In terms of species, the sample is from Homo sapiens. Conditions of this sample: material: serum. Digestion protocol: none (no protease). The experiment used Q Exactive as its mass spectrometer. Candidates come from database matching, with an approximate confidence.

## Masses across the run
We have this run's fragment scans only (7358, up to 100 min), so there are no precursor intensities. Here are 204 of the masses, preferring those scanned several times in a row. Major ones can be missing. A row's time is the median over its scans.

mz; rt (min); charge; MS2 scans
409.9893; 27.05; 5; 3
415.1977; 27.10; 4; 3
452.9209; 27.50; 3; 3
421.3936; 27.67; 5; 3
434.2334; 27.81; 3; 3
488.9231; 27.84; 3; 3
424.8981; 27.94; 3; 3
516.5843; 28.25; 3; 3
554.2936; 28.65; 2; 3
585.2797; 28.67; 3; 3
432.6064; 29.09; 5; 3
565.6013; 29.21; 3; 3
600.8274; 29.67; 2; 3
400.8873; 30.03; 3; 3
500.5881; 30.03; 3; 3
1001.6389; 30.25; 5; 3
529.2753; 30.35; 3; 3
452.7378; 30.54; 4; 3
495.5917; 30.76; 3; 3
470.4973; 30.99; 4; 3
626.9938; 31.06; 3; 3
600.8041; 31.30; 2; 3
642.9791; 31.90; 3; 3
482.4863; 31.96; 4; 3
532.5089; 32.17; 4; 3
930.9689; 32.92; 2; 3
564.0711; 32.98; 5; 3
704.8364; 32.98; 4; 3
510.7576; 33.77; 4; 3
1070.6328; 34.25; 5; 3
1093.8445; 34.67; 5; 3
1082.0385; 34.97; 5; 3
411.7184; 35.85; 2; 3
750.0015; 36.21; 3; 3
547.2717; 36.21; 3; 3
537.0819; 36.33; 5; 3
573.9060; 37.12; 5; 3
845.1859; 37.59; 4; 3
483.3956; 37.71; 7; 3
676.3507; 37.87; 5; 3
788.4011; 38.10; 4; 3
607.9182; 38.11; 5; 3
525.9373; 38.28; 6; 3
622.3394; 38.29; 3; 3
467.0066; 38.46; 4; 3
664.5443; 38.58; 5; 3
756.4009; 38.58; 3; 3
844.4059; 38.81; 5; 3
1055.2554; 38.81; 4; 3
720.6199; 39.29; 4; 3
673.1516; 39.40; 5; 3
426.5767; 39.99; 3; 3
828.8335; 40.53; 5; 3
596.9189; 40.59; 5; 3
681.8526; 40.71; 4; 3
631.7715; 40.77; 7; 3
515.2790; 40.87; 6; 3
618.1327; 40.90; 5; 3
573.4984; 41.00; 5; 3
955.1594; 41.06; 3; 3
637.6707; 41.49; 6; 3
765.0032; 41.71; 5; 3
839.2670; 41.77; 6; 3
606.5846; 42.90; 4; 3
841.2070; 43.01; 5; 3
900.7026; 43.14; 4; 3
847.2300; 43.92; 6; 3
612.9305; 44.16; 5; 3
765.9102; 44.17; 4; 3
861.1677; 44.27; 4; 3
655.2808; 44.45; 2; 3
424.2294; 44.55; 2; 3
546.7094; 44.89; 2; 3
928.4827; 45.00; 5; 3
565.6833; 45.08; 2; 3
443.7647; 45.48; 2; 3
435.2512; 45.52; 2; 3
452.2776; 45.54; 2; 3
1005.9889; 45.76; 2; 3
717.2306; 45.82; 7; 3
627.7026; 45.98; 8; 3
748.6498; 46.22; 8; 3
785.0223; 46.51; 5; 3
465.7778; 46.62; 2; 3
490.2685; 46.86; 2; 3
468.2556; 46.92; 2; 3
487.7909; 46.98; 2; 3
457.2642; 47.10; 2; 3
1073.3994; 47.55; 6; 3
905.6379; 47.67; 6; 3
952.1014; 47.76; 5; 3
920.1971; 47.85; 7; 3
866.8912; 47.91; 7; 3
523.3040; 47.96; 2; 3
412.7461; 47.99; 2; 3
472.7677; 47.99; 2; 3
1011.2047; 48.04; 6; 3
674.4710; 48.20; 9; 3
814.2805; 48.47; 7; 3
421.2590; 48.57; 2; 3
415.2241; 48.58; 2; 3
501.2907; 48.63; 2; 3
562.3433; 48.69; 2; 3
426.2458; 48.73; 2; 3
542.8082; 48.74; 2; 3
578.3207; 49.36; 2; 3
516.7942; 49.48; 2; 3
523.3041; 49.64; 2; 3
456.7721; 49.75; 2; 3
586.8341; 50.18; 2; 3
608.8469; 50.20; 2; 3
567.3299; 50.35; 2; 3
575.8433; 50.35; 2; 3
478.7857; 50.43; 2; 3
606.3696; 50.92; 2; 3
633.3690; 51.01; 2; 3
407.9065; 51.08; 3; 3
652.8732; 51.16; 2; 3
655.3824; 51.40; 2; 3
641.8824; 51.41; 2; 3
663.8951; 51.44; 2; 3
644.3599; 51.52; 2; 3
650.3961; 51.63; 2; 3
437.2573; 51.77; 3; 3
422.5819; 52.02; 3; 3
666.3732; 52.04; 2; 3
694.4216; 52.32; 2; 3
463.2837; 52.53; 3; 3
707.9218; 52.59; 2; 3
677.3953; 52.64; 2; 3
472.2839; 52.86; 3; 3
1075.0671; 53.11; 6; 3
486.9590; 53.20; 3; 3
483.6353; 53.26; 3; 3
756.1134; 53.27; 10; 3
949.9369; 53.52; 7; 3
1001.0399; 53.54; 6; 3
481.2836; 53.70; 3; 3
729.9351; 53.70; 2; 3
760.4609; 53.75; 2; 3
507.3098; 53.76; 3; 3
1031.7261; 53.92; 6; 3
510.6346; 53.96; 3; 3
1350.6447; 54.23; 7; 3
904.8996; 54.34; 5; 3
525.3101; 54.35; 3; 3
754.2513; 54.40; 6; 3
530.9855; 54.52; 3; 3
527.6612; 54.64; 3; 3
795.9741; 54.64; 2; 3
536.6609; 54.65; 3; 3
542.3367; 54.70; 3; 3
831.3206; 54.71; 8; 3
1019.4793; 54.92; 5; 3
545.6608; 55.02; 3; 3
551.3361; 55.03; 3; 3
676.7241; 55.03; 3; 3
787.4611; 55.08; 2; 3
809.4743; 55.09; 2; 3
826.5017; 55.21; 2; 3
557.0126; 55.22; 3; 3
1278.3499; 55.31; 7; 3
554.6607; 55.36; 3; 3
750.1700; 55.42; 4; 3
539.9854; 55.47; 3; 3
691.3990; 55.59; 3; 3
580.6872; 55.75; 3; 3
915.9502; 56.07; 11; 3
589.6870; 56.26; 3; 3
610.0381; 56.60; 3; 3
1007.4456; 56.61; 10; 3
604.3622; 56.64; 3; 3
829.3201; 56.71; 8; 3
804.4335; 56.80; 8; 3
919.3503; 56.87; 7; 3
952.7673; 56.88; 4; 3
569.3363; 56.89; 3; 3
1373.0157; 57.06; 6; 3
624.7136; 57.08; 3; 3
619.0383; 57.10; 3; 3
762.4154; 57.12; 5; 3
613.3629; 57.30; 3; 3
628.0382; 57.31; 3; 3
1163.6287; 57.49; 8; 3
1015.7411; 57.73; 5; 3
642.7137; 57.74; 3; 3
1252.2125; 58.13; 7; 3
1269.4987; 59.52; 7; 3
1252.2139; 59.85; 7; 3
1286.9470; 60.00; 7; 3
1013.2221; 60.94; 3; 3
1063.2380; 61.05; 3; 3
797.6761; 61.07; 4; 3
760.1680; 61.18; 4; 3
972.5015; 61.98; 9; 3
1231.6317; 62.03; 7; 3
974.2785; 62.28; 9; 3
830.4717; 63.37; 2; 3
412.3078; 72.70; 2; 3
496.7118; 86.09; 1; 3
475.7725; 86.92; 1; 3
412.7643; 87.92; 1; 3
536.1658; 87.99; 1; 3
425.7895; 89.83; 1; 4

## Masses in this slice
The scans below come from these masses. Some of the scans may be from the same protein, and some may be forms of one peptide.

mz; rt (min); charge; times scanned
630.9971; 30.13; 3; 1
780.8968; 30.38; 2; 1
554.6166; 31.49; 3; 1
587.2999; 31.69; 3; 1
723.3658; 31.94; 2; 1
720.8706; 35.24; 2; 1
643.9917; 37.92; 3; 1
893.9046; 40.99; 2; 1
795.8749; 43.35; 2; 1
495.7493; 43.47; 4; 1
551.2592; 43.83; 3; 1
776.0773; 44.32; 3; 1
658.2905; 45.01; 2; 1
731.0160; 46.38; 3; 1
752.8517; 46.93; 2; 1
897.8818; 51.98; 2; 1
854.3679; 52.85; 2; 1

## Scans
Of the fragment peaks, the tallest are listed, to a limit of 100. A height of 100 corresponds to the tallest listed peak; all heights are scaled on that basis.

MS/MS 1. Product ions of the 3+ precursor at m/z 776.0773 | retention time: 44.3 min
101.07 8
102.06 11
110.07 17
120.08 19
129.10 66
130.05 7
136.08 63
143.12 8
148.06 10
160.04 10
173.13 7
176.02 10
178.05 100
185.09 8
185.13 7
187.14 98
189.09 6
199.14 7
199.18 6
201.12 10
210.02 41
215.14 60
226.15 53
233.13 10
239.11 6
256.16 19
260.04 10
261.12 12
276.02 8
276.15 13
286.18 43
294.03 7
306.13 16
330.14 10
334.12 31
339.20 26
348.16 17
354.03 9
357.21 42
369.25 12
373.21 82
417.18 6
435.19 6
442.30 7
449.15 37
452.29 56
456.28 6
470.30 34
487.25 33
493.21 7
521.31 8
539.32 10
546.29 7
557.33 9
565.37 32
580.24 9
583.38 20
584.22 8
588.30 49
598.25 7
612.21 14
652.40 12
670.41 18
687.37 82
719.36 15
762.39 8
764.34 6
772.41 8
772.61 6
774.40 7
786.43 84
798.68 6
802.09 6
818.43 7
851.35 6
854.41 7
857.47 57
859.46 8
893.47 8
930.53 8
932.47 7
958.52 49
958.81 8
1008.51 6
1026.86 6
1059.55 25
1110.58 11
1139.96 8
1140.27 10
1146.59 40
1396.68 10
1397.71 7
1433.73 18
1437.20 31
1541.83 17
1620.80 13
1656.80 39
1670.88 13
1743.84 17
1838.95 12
Fragment matches: y1 at 148.06; y2 at 276.15; y3 at 373.21; y4 at 487.25; y5 at 588.30; y6 at 687.37; y7 at 786.43; y8 at 857.47; y9 at 958.52; y11 at 1146.59; y13 at 1396.68; y15 at 1656.80; y16 at 1743.84; b2 at 215.14; b3 at 286.18; b4 at 357.21; b5 at 470.30; b6 at 583.38; b7 at 670.41; b9 at 930.53; y1-H2O at 130.05; b4-H2O at 339.20; b5-H2O at 452.29; b6-H2O at 565.37; b7-H2O at 652.40; a2 at 187.14; a5 at 442.30; int. LS-CO at 173.13; int. SP at 185.09; int. IA at 185.13; int. ST at 189.09; int. VV at 199.14; int. LS at 201.12; int. PK at 226.15; int. PY-CO at 233.13; int. IAA at 256.16; int. PY at 261.12; int. SPY-H2O at 330.14; int. SPY at 348.16; int. IAAL at 369.25; int. SPYS at 435.19; int. PYSYS at 598.25; immonium E at 102.06; immonium Y at 136.08
Match: TIAALLSPYSYSTTAVVTNPKE
P(correct): 0.99
Source protein: Transthyretin (TTR, P02766)

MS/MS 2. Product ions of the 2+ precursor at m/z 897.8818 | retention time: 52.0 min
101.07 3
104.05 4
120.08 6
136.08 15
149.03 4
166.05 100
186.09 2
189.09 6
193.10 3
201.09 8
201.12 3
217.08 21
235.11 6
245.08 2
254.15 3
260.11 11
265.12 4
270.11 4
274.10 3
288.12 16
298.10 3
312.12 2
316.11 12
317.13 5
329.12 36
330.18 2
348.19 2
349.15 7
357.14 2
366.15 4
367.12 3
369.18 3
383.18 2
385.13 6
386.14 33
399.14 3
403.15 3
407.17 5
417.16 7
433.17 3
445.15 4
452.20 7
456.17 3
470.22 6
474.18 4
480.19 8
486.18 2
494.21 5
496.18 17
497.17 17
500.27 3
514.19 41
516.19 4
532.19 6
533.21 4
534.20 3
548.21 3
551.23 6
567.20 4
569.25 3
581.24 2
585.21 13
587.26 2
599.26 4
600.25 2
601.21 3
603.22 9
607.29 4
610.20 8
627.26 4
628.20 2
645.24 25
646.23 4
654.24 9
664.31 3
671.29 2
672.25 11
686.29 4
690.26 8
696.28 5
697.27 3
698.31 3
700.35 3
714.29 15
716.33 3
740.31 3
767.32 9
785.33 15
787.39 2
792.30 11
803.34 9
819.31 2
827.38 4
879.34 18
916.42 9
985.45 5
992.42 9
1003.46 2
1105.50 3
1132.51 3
Fragment matches: y1 at 166.05; y2 at 329.12; y3 at 386.14; y4 at 514.19; y5 at 645.24; y6 at 792.30; y7 at 879.34; y8 at 992.42; y9 at 1105.50; b2 at 217.08; b3 at 288.12; b4 at 417.16; b5 at 532.19; b6 at 603.22; b7 at 690.26; b8 at 803.34; b9 at 916.42; b10 at 1003.46; y2-CH4SO at 265.12; y4-H2O at 496.18; y4-NH3 at 497.17; y5-CH4SO at 581.24; b3-H2O at 270.11; b6-H2O at 585.21; b7-H2O at 672.25; b8-H2O at 785.33; b10-H2O at 985.45; b11-H2O at 1132.51; a2 at 189.09; int. QG at 186.09; int. EA at 201.09; int. SL at 201.12; int. SF at 235.11; int. ED at 245.08; int. MQ at 260.11; int. AED-H2O at 298.10; int. AED at 316.11; int. MQG at 317.13; int. LSF-H2O at 330.18; int. LSF at 348.19; int. QGY at 349.15; int. SFM at 366.15; int. EDAS at 403.15; int. FMQ at 407.17; int. EAED at 445.15; int. MQGY at 480.19; int. SFMQ at 494.21; immonium Q at 101.07; immonium M at 104.05; immonium F at 120.08; immonium Y at 136.08
Match: SEAEDASLLSFMQGYM(ox)
P(correct): 0.99
Source protein: Apolipoprotein C-III (APOC3, P02656)

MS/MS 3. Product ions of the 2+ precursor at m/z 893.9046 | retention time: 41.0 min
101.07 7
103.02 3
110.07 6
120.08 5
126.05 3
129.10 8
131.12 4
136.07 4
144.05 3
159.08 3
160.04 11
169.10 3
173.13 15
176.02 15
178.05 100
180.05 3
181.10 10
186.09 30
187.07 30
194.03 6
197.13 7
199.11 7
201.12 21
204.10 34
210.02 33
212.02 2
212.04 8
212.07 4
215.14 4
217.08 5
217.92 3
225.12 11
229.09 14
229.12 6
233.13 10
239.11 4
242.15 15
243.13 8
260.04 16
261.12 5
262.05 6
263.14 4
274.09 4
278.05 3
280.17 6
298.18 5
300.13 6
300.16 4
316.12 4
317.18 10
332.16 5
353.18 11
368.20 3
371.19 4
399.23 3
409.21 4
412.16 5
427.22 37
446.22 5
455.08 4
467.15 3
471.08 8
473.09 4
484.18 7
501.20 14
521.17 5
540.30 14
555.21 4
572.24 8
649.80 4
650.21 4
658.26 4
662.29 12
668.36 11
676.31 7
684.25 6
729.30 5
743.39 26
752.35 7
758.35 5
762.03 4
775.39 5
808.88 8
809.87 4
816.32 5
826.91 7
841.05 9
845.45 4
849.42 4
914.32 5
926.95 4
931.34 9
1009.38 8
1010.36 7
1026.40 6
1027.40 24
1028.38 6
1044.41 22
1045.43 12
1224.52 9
Fragment matches: y2 at 204.10; y3 at 317.18; y4 at 446.22; y7 at 743.39; b2 at 229.09; b3 at 316.12; b5 at 501.20; b6 at 572.24; b8 at 816.32; b9 at 931.34; b10 at 1044.41; y2-H2O at 186.09; y2-NH3 at 187.07; y3-NH3 at 300.16; b2-NH3 at 212.07; b4-H2O at 412.16; b5-NH3 at 484.18; b6-NH3 at 555.21; b7-NH3 at 684.25; b9-NH3 at 914.32; b10-H2O at 1026.40; b10-NH3 at 1027.40; b12-H2O at 1224.52; int. PTV-H2O at 280.17; int. PTV at 298.18; int. ELQ-H2O at 353.18; int. ELQ at 371.19; int. DLPT at 427.22; int. PTVEL at 540.30; int. PTVELQ at 668.36; immonium Q at 101.07
Match: NNSNAAEDDLPTVELQG
P(correct): 0.99
Source protein: Coagulation factor XIII A chain (F13A1, P00488)

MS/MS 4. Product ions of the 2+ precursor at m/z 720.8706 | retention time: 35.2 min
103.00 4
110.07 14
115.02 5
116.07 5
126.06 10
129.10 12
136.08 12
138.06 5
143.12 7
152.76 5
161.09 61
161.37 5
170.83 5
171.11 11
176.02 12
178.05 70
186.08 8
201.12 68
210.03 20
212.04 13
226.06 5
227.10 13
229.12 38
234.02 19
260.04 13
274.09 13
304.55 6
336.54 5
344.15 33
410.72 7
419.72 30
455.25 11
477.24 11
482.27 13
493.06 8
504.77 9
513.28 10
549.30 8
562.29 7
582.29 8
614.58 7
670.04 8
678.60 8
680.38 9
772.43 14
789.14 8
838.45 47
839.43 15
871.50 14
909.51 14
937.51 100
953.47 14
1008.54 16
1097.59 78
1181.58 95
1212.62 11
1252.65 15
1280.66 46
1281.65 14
Fragment matches: y2 at 161.09; y8 at 772.43; y9 at 871.50; y11 at 1097.59; y11++ at 549.30; y12 at 1212.62; b2 at 229.12; b3 at 344.15; b11 at 1181.58; b12 at 1280.66; b11-H2O++ at 582.29; a2 at 201.12; a12 at 1252.65; int. AV-CO at 143.12; int. AV at 171.11; int. PE at 227.10; int. PEVR at 482.27
Match: DLDPEVRPTSAVAA
P(correct): 0.90
Source protein: Apolipoprotein C-III (APOC3, P02656)

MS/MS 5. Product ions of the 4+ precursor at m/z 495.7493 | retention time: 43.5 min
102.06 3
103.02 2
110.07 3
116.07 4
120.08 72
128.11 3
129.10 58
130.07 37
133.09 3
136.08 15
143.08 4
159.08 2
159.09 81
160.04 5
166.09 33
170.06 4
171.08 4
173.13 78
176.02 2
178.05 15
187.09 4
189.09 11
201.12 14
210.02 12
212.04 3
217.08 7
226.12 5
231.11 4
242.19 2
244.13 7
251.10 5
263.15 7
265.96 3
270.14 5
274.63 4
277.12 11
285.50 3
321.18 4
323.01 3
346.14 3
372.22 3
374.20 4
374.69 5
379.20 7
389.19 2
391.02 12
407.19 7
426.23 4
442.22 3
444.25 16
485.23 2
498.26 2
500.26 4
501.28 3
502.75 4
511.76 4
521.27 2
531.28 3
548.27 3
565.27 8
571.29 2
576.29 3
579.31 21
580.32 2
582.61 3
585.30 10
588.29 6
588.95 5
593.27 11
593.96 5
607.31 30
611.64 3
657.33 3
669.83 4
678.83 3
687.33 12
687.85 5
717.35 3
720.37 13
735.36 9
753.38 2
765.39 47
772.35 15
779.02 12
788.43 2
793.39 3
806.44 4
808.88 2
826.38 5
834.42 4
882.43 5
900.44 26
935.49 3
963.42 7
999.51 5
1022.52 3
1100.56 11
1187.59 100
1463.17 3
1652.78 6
Fragment matches: y1 at 166.09; y5 at 657.33; y6 at 772.35; y7 at 900.44; y8 at 999.51; y8++ at 500.26; y9 at 1100.56; y10 at 1187.59; y11++ at 687.33; y13++ at 826.38; y14+++ at 593.96; b2 at 201.12; b4 at 444.25; b5 at 607.31; b6 at 793.39; y2-H2O at 277.12; y7-H2O at 882.43; y7-NH3++ at 442.22; y10-H2O++ at 585.30; y11-NH3++ at 678.83; b4-H2O at 426.23; b14-H2O++ at 834.42; a2 at 173.13; a5 at 579.31; a6 at 765.39; int. ST-H2O at 171.08; int. ST at 189.09; int. SE at 217.08; int. LK at 242.19; int. KD at 244.13; int. KDK at 372.22; int. KDY at 407.19; int. KDYW at 593.27; immonium E at 102.06; immonium F at 120.08; immonium Y at 136.08; immonium W at 159.09
Match: SLKDYWSTVKDKFSEF
P(correct): 0.99
Source protein: Apolipoprotein C-III (APOC3, P02656)

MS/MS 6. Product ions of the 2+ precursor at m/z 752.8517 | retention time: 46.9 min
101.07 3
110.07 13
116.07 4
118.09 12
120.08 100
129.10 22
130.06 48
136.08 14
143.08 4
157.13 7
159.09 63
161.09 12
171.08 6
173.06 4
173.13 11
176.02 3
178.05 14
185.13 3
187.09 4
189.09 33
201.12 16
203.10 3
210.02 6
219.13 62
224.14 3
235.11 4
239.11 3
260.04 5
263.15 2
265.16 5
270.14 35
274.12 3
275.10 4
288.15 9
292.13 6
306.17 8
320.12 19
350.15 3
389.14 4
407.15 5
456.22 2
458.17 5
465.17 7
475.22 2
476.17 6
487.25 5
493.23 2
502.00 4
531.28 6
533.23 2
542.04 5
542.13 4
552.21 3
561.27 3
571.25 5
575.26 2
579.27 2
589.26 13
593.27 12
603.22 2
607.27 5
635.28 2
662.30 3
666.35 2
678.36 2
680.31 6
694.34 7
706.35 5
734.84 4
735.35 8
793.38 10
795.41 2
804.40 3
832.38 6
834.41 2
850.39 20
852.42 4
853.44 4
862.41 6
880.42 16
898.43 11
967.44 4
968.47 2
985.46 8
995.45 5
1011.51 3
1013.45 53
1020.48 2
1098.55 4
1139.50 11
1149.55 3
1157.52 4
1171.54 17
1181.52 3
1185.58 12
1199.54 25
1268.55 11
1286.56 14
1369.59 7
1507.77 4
Fragment matches: y1 at 118.09; y2 at 219.13; y3 at 306.17; y7 at 898.43; y8 at 1011.51; y9 at 1098.55; y10 at 1185.58; b2 at 173.06; b3 at 320.12; b4 at 407.15; b6 at 607.27; b8 at 850.39; b9 at 1013.45; b10 at 1199.54; b11 at 1286.56; y2-H2O at 201.12; y3-H2O at 288.15; y7-H2O at 880.42; b4-H2O at 389.14; b5-H2O at 476.17; b6-H2O at 589.26; b8-H2O at 832.38; b9-H2O at 995.45; b10-H2O at 1181.52; b11-H2O at 1268.55; b11-NH3++ at 635.28; b12-H2O at 1369.59; a3 at 292.13; a6 at 579.27; a9 at 985.46; a10 at 1171.54; int. ST-CO at 161.09; int. ST-H2O at 171.08; int. ST at 189.09; int. FS at 235.11; int. WS at 274.12; int. YW at 350.15; int. DYW at 465.17; int. DYWS at 552.21; int. KDYW at 593.27; immonium F at 120.08; immonium Y at 136.08; immonium W at 159.09
Match: DGFSSLKDYWSTV
P(correct): 0.99
Source protein: Apolipoprotein C-III (APOC3, P02656)

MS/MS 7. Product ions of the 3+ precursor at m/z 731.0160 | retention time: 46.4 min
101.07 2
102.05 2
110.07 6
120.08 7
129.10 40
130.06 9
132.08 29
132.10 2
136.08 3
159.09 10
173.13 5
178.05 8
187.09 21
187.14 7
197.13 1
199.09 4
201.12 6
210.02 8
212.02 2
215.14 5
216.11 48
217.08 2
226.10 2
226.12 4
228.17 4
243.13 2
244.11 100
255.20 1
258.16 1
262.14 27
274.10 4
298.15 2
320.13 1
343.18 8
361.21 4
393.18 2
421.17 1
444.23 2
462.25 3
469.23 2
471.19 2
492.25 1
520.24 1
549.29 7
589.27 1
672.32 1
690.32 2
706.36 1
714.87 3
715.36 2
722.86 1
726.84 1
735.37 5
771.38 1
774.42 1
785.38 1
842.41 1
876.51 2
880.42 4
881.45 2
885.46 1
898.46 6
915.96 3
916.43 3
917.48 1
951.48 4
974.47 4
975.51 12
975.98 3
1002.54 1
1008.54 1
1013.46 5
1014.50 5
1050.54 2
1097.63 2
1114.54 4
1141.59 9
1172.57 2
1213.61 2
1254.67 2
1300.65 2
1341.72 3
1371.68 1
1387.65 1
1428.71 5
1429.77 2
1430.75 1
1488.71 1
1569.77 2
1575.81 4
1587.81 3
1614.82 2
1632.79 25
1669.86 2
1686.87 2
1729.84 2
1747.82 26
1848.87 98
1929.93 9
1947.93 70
Fragment matches: y2 at 262.14; y3 at 361.21; y4 at 462.25; y5 at 549.29; y6 at 735.37; y8 at 1013.46; y12 at 1428.71; y14 at 1632.79; y15 at 1747.82; y16 at 1848.87; y17 at 1947.93; y17++ at 974.47; b2 at 244.11; b3 at 343.18; b4 at 444.23; y7-H2O at 880.42; y16-NH3++ at 916.43; b2-H2O at 226.10; a2 at 216.11; int. VT-CO at 173.13; int. VT at 201.12; int. TD at 217.08; int. VK at 228.17; int. TDG at 274.10; int. DGF at 320.13; int. TDGF at 421.17; immonium F at 120.08; immonium Y at 136.08; immonium W at 159.09
Match: GWVTDGFSSLKDYWSTVKD
P(correct): 0.99
Source protein: Apolipoprotein C-III (APOC3, P02656)

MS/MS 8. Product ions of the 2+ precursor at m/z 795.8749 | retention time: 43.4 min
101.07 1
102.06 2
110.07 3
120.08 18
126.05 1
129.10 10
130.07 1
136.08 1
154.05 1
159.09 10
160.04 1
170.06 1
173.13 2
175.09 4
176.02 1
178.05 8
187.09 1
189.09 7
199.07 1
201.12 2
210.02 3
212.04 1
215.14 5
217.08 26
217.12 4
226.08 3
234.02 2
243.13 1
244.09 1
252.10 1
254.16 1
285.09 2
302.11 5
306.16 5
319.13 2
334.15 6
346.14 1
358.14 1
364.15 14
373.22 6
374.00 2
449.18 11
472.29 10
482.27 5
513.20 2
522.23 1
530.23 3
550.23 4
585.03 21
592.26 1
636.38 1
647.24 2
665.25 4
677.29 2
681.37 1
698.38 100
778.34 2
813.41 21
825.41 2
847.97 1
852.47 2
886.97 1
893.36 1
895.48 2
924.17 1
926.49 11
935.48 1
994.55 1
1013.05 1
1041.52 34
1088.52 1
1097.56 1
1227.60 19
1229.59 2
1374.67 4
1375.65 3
Fragment matches: y2 at 217.12; y3 at 373.22; y4 at 472.29; y6 at 698.38; y7 at 813.41; y8 at 926.49; y9 at 1041.52; y10 at 1227.60; y11 at 1374.67; b2 at 217.08; b3 at 364.15; b4 at 550.23; b5 at 665.25; b6 at 778.34; b7 at 893.36; y1-H2O at 102.06; b2-H2O at 199.07; b3-H2O at 346.14; b5-H2O at 647.24; a2 at 189.09; int. RP at 254.16; int. WD at 302.11; int. FW-CO at 306.16; int. FW at 334.15; int. FWD at 449.18; int. PEVR at 482.27; int. WDLD at 530.23; immonium F at 120.08; immonium W at 159.09
Match: SEFWDLDPEVRPT
P(correct): 0.99
Source protein: Apolipoprotein C-III (APOC3, P02656)

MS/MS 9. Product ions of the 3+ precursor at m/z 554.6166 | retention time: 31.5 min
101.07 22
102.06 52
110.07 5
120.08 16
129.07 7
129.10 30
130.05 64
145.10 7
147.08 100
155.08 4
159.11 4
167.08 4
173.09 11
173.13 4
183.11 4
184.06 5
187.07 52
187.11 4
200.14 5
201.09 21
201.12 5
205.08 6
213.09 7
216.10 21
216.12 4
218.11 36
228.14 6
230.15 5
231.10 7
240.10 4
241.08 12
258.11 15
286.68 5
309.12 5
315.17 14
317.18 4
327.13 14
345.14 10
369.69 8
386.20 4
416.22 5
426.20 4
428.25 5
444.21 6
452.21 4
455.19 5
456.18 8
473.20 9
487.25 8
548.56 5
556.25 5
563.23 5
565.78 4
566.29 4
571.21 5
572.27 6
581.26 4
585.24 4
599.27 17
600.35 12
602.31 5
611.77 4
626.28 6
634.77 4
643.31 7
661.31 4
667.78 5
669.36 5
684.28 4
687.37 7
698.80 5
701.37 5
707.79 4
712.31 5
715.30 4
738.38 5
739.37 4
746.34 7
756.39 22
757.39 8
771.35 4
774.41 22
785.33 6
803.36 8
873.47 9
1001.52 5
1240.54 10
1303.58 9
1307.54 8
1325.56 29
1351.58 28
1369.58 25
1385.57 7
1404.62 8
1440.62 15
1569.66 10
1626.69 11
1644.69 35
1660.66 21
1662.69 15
Fragment matches: y1 at 147.08; y2 at 218.11; y3 at 317.18; y6 at 661.31; b2 at 173.09; b4 at 416.22; b5 at 487.25; b6 at 600.35; b7 at 687.37; b8 at 774.41; b9 at 873.47; b10 at 1001.52; y1-H2O at 129.07; y1-NH3 at 130.05; y2-NH3 at 201.09; y6-H2O at 643.31; b2-H2O at 155.08; b7-H2O at 669.36; b8-H2O at 756.39; b8-NH3 at 757.39; a2 at 145.10; int. AKD at 315.17; int. QES-H2O at 327.13; int. QES at 345.14; int. AKDA at 386.20; int. KDAL at 428.25; int. SVQE at 444.21; int. QESQ at 473.20; immonium E at 102.06
Match: TAKDALSSVQESQVAQ
P(correct): 0.99
Source protein: Apolipoprotein C-III (APOC3, P02656)

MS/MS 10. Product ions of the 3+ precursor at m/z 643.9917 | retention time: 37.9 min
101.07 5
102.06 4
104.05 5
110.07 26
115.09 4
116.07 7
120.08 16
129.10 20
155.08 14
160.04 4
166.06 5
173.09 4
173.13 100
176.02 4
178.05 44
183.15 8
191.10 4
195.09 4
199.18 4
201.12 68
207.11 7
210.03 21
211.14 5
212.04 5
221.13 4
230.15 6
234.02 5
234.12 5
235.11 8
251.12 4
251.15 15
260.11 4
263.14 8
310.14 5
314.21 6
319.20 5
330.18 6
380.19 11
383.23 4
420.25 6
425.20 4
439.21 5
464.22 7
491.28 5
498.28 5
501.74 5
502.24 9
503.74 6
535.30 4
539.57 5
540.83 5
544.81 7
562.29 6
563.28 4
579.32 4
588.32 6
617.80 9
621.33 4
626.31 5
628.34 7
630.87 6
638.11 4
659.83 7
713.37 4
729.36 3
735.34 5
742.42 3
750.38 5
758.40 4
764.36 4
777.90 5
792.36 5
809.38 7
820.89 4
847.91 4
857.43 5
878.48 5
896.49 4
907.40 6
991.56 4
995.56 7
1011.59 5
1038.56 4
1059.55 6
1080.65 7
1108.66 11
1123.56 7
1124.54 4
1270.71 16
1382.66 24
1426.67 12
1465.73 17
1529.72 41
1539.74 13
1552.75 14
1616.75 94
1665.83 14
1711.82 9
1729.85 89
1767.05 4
Fragment matches: y2 at 191.10; y3 at 319.20; y4 at 420.25; y5 at 491.28; y6 at 628.34; y10 at 1123.56; y10++ at 562.29; y11++ at 626.31; y12 at 1382.66; y13 at 1529.72; y14 at 1616.75; y15 at 1729.85; b2 at 201.12; b3 at 314.21; y2-H2O at 173.09; y11-NH3++ at 617.80; y13-CH4SO at 1465.73; y14-CH4SO at 1552.75; y15-H2O at 1711.82; b4-H2O at 383.23; a2 at 173.13; int. SF-CO at 207.11; int. TK at 230.15; int. SF at 235.11; int. MQ at 260.11; immonium Q at 101.07; immonium M at 104.05; immonium H at 110.07; immonium F at 120.08
Match: SLLSFMQGYM(ox)KHATKTA
P(correct): 0.99
Source protein: Apolipoprotein C-III (APOC3, P02656)

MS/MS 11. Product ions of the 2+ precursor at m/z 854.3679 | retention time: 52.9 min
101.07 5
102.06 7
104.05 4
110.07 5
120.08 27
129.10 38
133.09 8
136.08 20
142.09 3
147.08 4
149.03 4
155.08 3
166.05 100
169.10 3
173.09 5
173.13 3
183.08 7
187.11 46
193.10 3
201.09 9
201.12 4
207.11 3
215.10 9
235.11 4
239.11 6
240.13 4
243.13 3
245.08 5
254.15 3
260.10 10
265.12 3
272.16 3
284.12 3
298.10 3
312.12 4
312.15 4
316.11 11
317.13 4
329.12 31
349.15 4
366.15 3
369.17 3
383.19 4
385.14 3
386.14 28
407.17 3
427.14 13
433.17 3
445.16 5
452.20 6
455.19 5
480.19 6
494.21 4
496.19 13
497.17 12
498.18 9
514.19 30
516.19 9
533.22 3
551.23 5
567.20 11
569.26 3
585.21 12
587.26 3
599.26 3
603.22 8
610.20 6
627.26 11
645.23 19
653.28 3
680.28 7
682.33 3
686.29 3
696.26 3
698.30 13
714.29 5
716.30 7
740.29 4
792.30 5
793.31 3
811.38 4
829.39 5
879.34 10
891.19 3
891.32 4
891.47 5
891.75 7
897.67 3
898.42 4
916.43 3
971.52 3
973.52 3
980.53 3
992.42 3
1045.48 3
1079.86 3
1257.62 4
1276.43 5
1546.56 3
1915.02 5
Compared with scan 2, the neutral mass is about 87.03 Da lighter. The peaks in common include that scan's y1, y2, y3, y4, y5, y6, y7 and y8. Moved by the same mass: that scan's b3 to 201.09 (b2 here), b5 to 445.16 (b4 here), b6 to 516.19 (b5 here), b7 to 603.22 (b6 here), b8 to 716.30 (b7 here).
Fragment matches: y1 at 166.05; y2 at 329.12; y3 at 386.14; y4 at 514.19; y5 at 645.23; y6 at 792.30; y7 at 879.34; y8 at 992.42; b2 at 201.09; b4 at 445.16; b5 at 516.19; b6 at 603.22; b7 at 716.30; b8 at 829.39; b9 at 916.43; y2-CH4SO at 265.12; y4-H2O at 496.19; y4-NH3 at 497.17; b2-H2O at 183.08; b3-H2O at 312.12; b4-H2O at 427.14; b5-H2O at 498.18; b6-H2O at 585.21; b7-H2O at 698.30; b8-H2O at 811.38; b9-H2O at 898.42; b10-H2O at 1045.48; a1 at 102.06; a2 at 173.09; int. SL-CO at 173.13; int. SL at 201.12; int. SF-CO at 207.11; int. SF at 235.11; int. ED at 245.08; int. ASL-H2O at 254.15; int. MQ at 260.10; int. ASL at 272.16; int. AED-H2O at 298.10; int. AED at 316.11; int. MQG at 317.13; int. QGY at 349.15; int. SFM at 366.15; int. FMQ at 407.17; int. MQGY at 480.19; int. SFMQ at 494.21; immonium Q at 101.07; immonium M at 104.05; immonium F at 120.08; immonium Y at 136.08
Match: EAEDASLLSFMQGYM(ox)
P(correct): 0.99
Source protein: Apolipoprotein C-III (APOC3, P02656)

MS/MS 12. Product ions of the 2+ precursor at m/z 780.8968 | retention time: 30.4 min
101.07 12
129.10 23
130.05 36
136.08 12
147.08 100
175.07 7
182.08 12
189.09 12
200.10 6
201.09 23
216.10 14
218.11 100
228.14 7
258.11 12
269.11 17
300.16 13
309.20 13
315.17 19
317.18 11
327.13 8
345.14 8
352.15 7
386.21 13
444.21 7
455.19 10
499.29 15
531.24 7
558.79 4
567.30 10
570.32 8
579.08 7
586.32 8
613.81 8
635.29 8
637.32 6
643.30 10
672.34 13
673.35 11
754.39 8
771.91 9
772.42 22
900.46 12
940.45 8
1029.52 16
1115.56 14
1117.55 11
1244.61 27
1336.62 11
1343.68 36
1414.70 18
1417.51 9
Relative to scan 9, this peptide measures about 101.05 Da lighter. Shared peaks include scan 9's y1, y2 and y3. Shifted by that mass: scan 9's b4 to 315.17 (b3 here), b5 to 386.21 (b4 here), b7 to 586.32 (b6 here), b8 to 673.35 (b7 here), b9 to 772.42 (b8 here).
Fragment matches: y1 at 147.08; y2 at 218.11; y3 at 317.18; b3 at 315.17; b4 at 386.21; b5 at 499.29; b6 at 586.32; b7 at 673.35; b8 at 772.42; b10 at 1029.52; b11++ at 558.79; b12 at 1244.61; b13 at 1343.68; b13++ at 672.34; b14 at 1414.70; y1-NH3 at 130.05; y2-H2O at 200.10; y2-NH3 at 201.09; y3-NH3 at 300.16; y6-H2O at 643.30; b12-H2O++ at 613.81; int. SS at 175.07; int. SQ at 216.10; int. VQ at 228.14; int. QE at 258.11; int. QES-H2O at 327.13; int. QES at 345.14; int. SVQE at 444.21; immonium Q at 101.07
Match: AKDALSSVQESQVAQ
P(correct): 0.99
Source protein: Apolipoprotein C-III (APOC3, P02656)

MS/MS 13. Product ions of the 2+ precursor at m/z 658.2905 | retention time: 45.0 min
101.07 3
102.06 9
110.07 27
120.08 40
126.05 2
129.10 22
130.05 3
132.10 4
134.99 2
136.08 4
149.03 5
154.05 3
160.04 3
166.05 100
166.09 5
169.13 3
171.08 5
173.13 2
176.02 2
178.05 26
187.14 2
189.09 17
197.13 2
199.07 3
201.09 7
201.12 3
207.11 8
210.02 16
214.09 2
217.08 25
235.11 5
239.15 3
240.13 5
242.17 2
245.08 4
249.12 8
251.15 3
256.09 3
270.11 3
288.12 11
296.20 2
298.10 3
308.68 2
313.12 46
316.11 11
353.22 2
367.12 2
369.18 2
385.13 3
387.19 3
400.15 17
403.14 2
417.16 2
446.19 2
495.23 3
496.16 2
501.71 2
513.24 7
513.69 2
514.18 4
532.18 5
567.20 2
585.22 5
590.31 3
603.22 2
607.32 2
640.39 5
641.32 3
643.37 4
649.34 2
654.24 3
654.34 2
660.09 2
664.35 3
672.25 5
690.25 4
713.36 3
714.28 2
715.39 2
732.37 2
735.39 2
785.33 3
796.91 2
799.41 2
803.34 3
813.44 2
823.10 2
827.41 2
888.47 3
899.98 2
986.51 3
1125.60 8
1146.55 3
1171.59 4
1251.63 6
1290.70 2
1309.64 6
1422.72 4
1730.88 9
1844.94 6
Compared with scan 2, this peptide measures about 479.18 Da lighter. The peaks in common include scan 2's b2, b3, b4, b5, b6, b7, b8 and y1. Shifted by that mass: that scan's y6 to 313.12 (y2 here), y7 to 400.15 (y3 here), y8 to 513.24 (y4 here).
Fragment matches: y1 at 166.05; y2 at 313.12; y3 at 400.15; y4 at 513.24; y6 at 713.36; b2 at 217.08; b3 at 288.12; b4 at 417.16; b5 at 532.18; b6 at 603.22; b7 at 690.25; b8 at 803.34; y2-CH4SO at 249.12; y4-H2O at 495.23; b2-H2O at 199.07; b3-H2O at 270.11; b5-H2O at 514.18; b6-H2O at 585.22; b7-H2O at 672.25; b8-H2O at 785.33; a2 at 189.09; int. SL-CO at 173.13; int. EA at 201.09; int. SL at 201.12; int. SF-CO at 207.11; int. SF at 235.11; int. ED at 245.08; int. AED-H2O at 298.10; int. AED at 316.11; int. DASL at 387.19; int. EDAS at 403.14; immonium E at 102.06; immonium F at 120.08
Match: SEAEDASLLSFM(ox)
P(correct): 0.99
Source protein: Apolipoprotein C-III (APOC3, P02656)

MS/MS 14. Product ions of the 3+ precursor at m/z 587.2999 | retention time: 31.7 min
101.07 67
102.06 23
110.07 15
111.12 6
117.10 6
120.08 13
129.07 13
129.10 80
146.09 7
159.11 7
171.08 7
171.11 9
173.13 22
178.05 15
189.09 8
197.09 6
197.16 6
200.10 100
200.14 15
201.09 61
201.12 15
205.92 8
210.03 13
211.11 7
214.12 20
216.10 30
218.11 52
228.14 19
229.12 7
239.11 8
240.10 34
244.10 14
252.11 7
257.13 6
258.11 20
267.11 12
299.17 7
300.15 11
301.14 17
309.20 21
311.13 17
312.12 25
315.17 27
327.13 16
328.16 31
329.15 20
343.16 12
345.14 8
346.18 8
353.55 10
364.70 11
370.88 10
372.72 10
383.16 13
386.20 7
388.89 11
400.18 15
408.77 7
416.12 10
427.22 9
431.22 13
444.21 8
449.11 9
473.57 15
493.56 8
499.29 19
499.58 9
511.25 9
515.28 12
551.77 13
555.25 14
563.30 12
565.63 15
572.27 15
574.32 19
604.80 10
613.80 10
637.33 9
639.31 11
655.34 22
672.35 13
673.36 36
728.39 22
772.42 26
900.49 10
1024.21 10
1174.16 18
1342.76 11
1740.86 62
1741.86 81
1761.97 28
Compared with scan 12, the neutral mass is about 199.10 Da heavier. Recurring here: scan 12's b3, b4, b5, b7, b8 and b13++. Moved by the same mass: scan 12's y1 to 346.18 (y3 here).
Fragment matches: y2 at 218.11; y3 at 346.18; b2 at 200.14; b3 at 315.17; b4 at 386.20; b5 at 499.29; b7 at 673.36; b8 at 772.42; b9 at 900.49; b13++ at 672.35; y2-H2O at 200.10; y2-NH3 at 201.09; y3-H2O at 328.16; y3-NH3 at 329.15; y4-NH3 at 400.18; b7-H2O at 655.34; b12-H2O++ at 613.80; int. QVA at 299.17; int. DAL at 300.15; int. QES-H2O at 327.13; int. QES at 345.14; int. SVQE at 444.21; immonium E at 102.06
Match: AKDALSSVQESQVAQQA
P(correct): 0.99
Source protein: Apolipoprotein C-III (APOC3, P02656)

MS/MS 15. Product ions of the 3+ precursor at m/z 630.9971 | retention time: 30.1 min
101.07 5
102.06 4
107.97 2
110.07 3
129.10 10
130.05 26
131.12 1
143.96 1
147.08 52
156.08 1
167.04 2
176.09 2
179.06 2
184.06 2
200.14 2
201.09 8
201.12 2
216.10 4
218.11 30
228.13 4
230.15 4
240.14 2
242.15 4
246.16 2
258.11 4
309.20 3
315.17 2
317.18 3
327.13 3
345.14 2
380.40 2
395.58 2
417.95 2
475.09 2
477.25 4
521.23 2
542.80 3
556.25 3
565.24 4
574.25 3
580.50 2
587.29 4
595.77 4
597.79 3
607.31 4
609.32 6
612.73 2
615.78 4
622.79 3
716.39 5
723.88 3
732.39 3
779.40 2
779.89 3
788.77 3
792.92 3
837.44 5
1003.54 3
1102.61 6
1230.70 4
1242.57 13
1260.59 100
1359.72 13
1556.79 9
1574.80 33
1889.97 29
Against scan 9, this peptide measures about 229.14 Da heavier. Recurring here: scan 9's y1, y2 and y3. Shifted by that mass: scan 9's b5 to 716.39 (b7 here), b8 to 1003.54 (b10 here), b9 to 1102.61 (b11 here).
Fragment matches: y1 at 147.08; y2 at 218.11; y3 at 317.18; b2 at 230.15; b7 at 716.39; b10 at 1003.54; b11 at 1102.61; b13 at 1359.72; b14++ at 723.88; b15 at 1574.80; b16++ at 837.44; y1-NH3 at 130.05; y2-NH3 at 201.09; b11-H2O++ at 542.80; b15-H2O at 1556.79; b15-NH3++ at 779.40; int. AK at 200.14; int. LS at 201.12; int. SQ at 216.10; int. VQ at 228.13; int. QE at 258.11; int. AKD at 315.17; int. QES-H2O at 327.13; int. QES at 345.14; immonium Q at 101.07; immonium E at 102.06
Match: TKTAKDALSSVQESQVAQ
P(correct): 0.99
Source protein: Apolipoprotein C-III (APOC3, P02656)

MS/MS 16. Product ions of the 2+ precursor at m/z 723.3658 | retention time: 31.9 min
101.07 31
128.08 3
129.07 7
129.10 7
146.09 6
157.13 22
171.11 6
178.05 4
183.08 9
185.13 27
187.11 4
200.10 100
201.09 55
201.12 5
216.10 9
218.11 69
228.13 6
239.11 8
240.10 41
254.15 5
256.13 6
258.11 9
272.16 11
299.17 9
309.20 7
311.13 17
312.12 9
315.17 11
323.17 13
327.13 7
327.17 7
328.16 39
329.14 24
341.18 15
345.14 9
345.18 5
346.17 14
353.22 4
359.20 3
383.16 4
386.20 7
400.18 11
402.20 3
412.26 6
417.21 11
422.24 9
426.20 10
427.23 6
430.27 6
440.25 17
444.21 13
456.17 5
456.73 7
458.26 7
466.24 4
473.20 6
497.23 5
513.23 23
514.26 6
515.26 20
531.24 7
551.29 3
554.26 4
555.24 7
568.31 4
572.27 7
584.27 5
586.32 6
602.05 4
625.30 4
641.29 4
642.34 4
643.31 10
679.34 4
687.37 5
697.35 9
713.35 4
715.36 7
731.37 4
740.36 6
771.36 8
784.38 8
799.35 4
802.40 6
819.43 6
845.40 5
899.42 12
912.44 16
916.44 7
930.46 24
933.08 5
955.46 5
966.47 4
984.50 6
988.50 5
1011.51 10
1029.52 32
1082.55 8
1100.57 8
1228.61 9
Relative to scan 14, the neutral mass is about 314.16 Da lighter. Shared peaks include that scan's y2 and y3. Moved by the same mass: that scan's b5 to 185.13 (b2 here), b7 to 359.20 (b4 here), b8 to 458.26 (b5 here), b9 to 586.32 (b6 here).
Fragment matches: y2 at 218.11; y3 at 346.17; y4 at 417.21; y7 at 731.37; b2 at 185.13; b3 at 272.16; b4 at 359.20; b5 at 458.26; b6 at 586.32; b7 at 715.36; b8 at 802.40; b9 at 930.46; b10 at 1029.52; b11 at 1100.57; b12 at 1228.61; y2-H2O at 200.10; y2-NH3 at 201.09; y3-H2O at 328.16; y3-NH3 at 329.14; y4-NH3 at 400.18; b3-H2O at 254.15; b4-H2O at 341.18; b5-H2O at 440.25; b6-H2O at 568.31; b7-H2O at 697.35; b8-H2O at 784.38; b9-H2O at 912.44; b10-H2O at 1011.51; b11-H2O at 1082.55; a2 at 157.13; a5 at 430.27; a7 at 687.37; int. QVA at 299.17; int. SVQ at 315.17; int. QES-H2O at 327.13; int. QES at 345.14; int. SQVA at 386.20; int. SSVQ at 402.20; int. QVAQ at 427.23; int. SVQE at 444.21; int. QESQ at 473.20; immonium Q at 101.07
Match: ALSSVQESQVAQQA
P(correct): 0.99
Source protein: Apolipoprotein C-III (APOC3, P02656)

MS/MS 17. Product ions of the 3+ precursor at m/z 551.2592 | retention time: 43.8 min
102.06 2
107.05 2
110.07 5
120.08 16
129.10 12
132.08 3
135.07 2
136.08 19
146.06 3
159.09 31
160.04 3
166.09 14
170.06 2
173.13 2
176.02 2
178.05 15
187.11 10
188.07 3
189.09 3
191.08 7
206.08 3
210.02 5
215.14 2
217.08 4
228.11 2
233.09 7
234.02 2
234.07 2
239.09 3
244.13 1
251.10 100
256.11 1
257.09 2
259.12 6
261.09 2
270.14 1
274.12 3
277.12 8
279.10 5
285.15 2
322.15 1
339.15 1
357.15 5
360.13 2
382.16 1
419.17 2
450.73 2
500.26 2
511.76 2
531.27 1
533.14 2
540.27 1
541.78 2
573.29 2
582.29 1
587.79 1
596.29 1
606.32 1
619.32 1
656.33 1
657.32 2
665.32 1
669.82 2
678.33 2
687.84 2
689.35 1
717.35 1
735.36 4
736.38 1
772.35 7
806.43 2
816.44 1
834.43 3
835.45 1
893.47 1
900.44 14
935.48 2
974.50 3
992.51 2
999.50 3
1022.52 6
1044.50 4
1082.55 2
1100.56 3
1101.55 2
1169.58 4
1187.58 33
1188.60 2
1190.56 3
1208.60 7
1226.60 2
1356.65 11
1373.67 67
Compared with scan 5, the neutral mass is about 328.21 Da lighter. Recurring here: that scan's y1, y5, y6, y7, y8++, y9 and y10. Shifted by that mass: scan 5's b5 to 279.10 (b2 here).
Fragment matches: y1 at 166.09; y3 at 382.16; y5 at 657.32; y6 at 772.35; y7 at 900.44; y7++ at 450.73; y8++ at 500.26; y9 at 1100.56; y10 at 1187.58; y11 at 1373.67; b2 at 279.10; y2-H2O at 277.12; y9-H2O at 1082.55; y9-H2O++ at 541.78; y10-H2O at 1169.58; y11-NH3 at 1356.65; y11-H2O++ at 678.33; b2-H2O at 261.09; a2 at 251.10; int. ST at 189.09; int. SE at 217.08; int. KD at 244.13; int. WS-H2O at 256.11; int. WS at 274.12; immonium E at 102.06; immonium F at 120.08; immonium Y at 136.08; immonium W at 159.09
Match: DYWSTVKDKFSEF
P(correct): 0.99
Source protein: Apolipoprotein C-III (APOC3, P02656)

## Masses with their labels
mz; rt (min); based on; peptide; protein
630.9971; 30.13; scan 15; TKTAKDALSSVQESQVAQ; APOC3
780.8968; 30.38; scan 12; AKDALSSVQESQVAQ; APOC3
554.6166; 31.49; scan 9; TAKDALSSVQESQVAQ; APOC3
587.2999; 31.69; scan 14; AKDALSSVQESQVAQQA; APOC3
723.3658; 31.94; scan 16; ALSSVQESQVAQQA; APOC3
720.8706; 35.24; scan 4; DLDPEVRPTSAVAA; APOC3
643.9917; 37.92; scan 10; SLLSFMQGYM(ox)KHATKTA; APOC3
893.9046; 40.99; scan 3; NNSNAAEDDLPTVELQG; F13A1
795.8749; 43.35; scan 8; SEFWDLDPEVRPT; APOC3
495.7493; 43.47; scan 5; SLKDYWSTVKDKFSEF; APOC3
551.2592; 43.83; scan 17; DYWSTVKDKFSEF; APOC3
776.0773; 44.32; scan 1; TIAALLSPYSYSTTAVVTNPKE; TTR
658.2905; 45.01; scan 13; SEAEDASLLSFM(ox); APOC3
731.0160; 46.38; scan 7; GWVTDGFSSLKDYWSTVKD; APOC3
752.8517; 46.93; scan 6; DGFSSLKDYWSTV; APOC3
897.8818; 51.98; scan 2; SEAEDASLLSFMQGYM(ox); APOC3
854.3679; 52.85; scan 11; EAEDASLLSFMQGYM(ox); APOC3

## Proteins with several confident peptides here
- Scans 2, 4, 5, 6, 7, 8, 9, 10, 11, 12, 13, 14, 15, 16 and 17: 15 peptides of Apolipoprotein C-III (APOC3, P02656). These scans cover residues 21-59 and 61-99 of its 99 residues.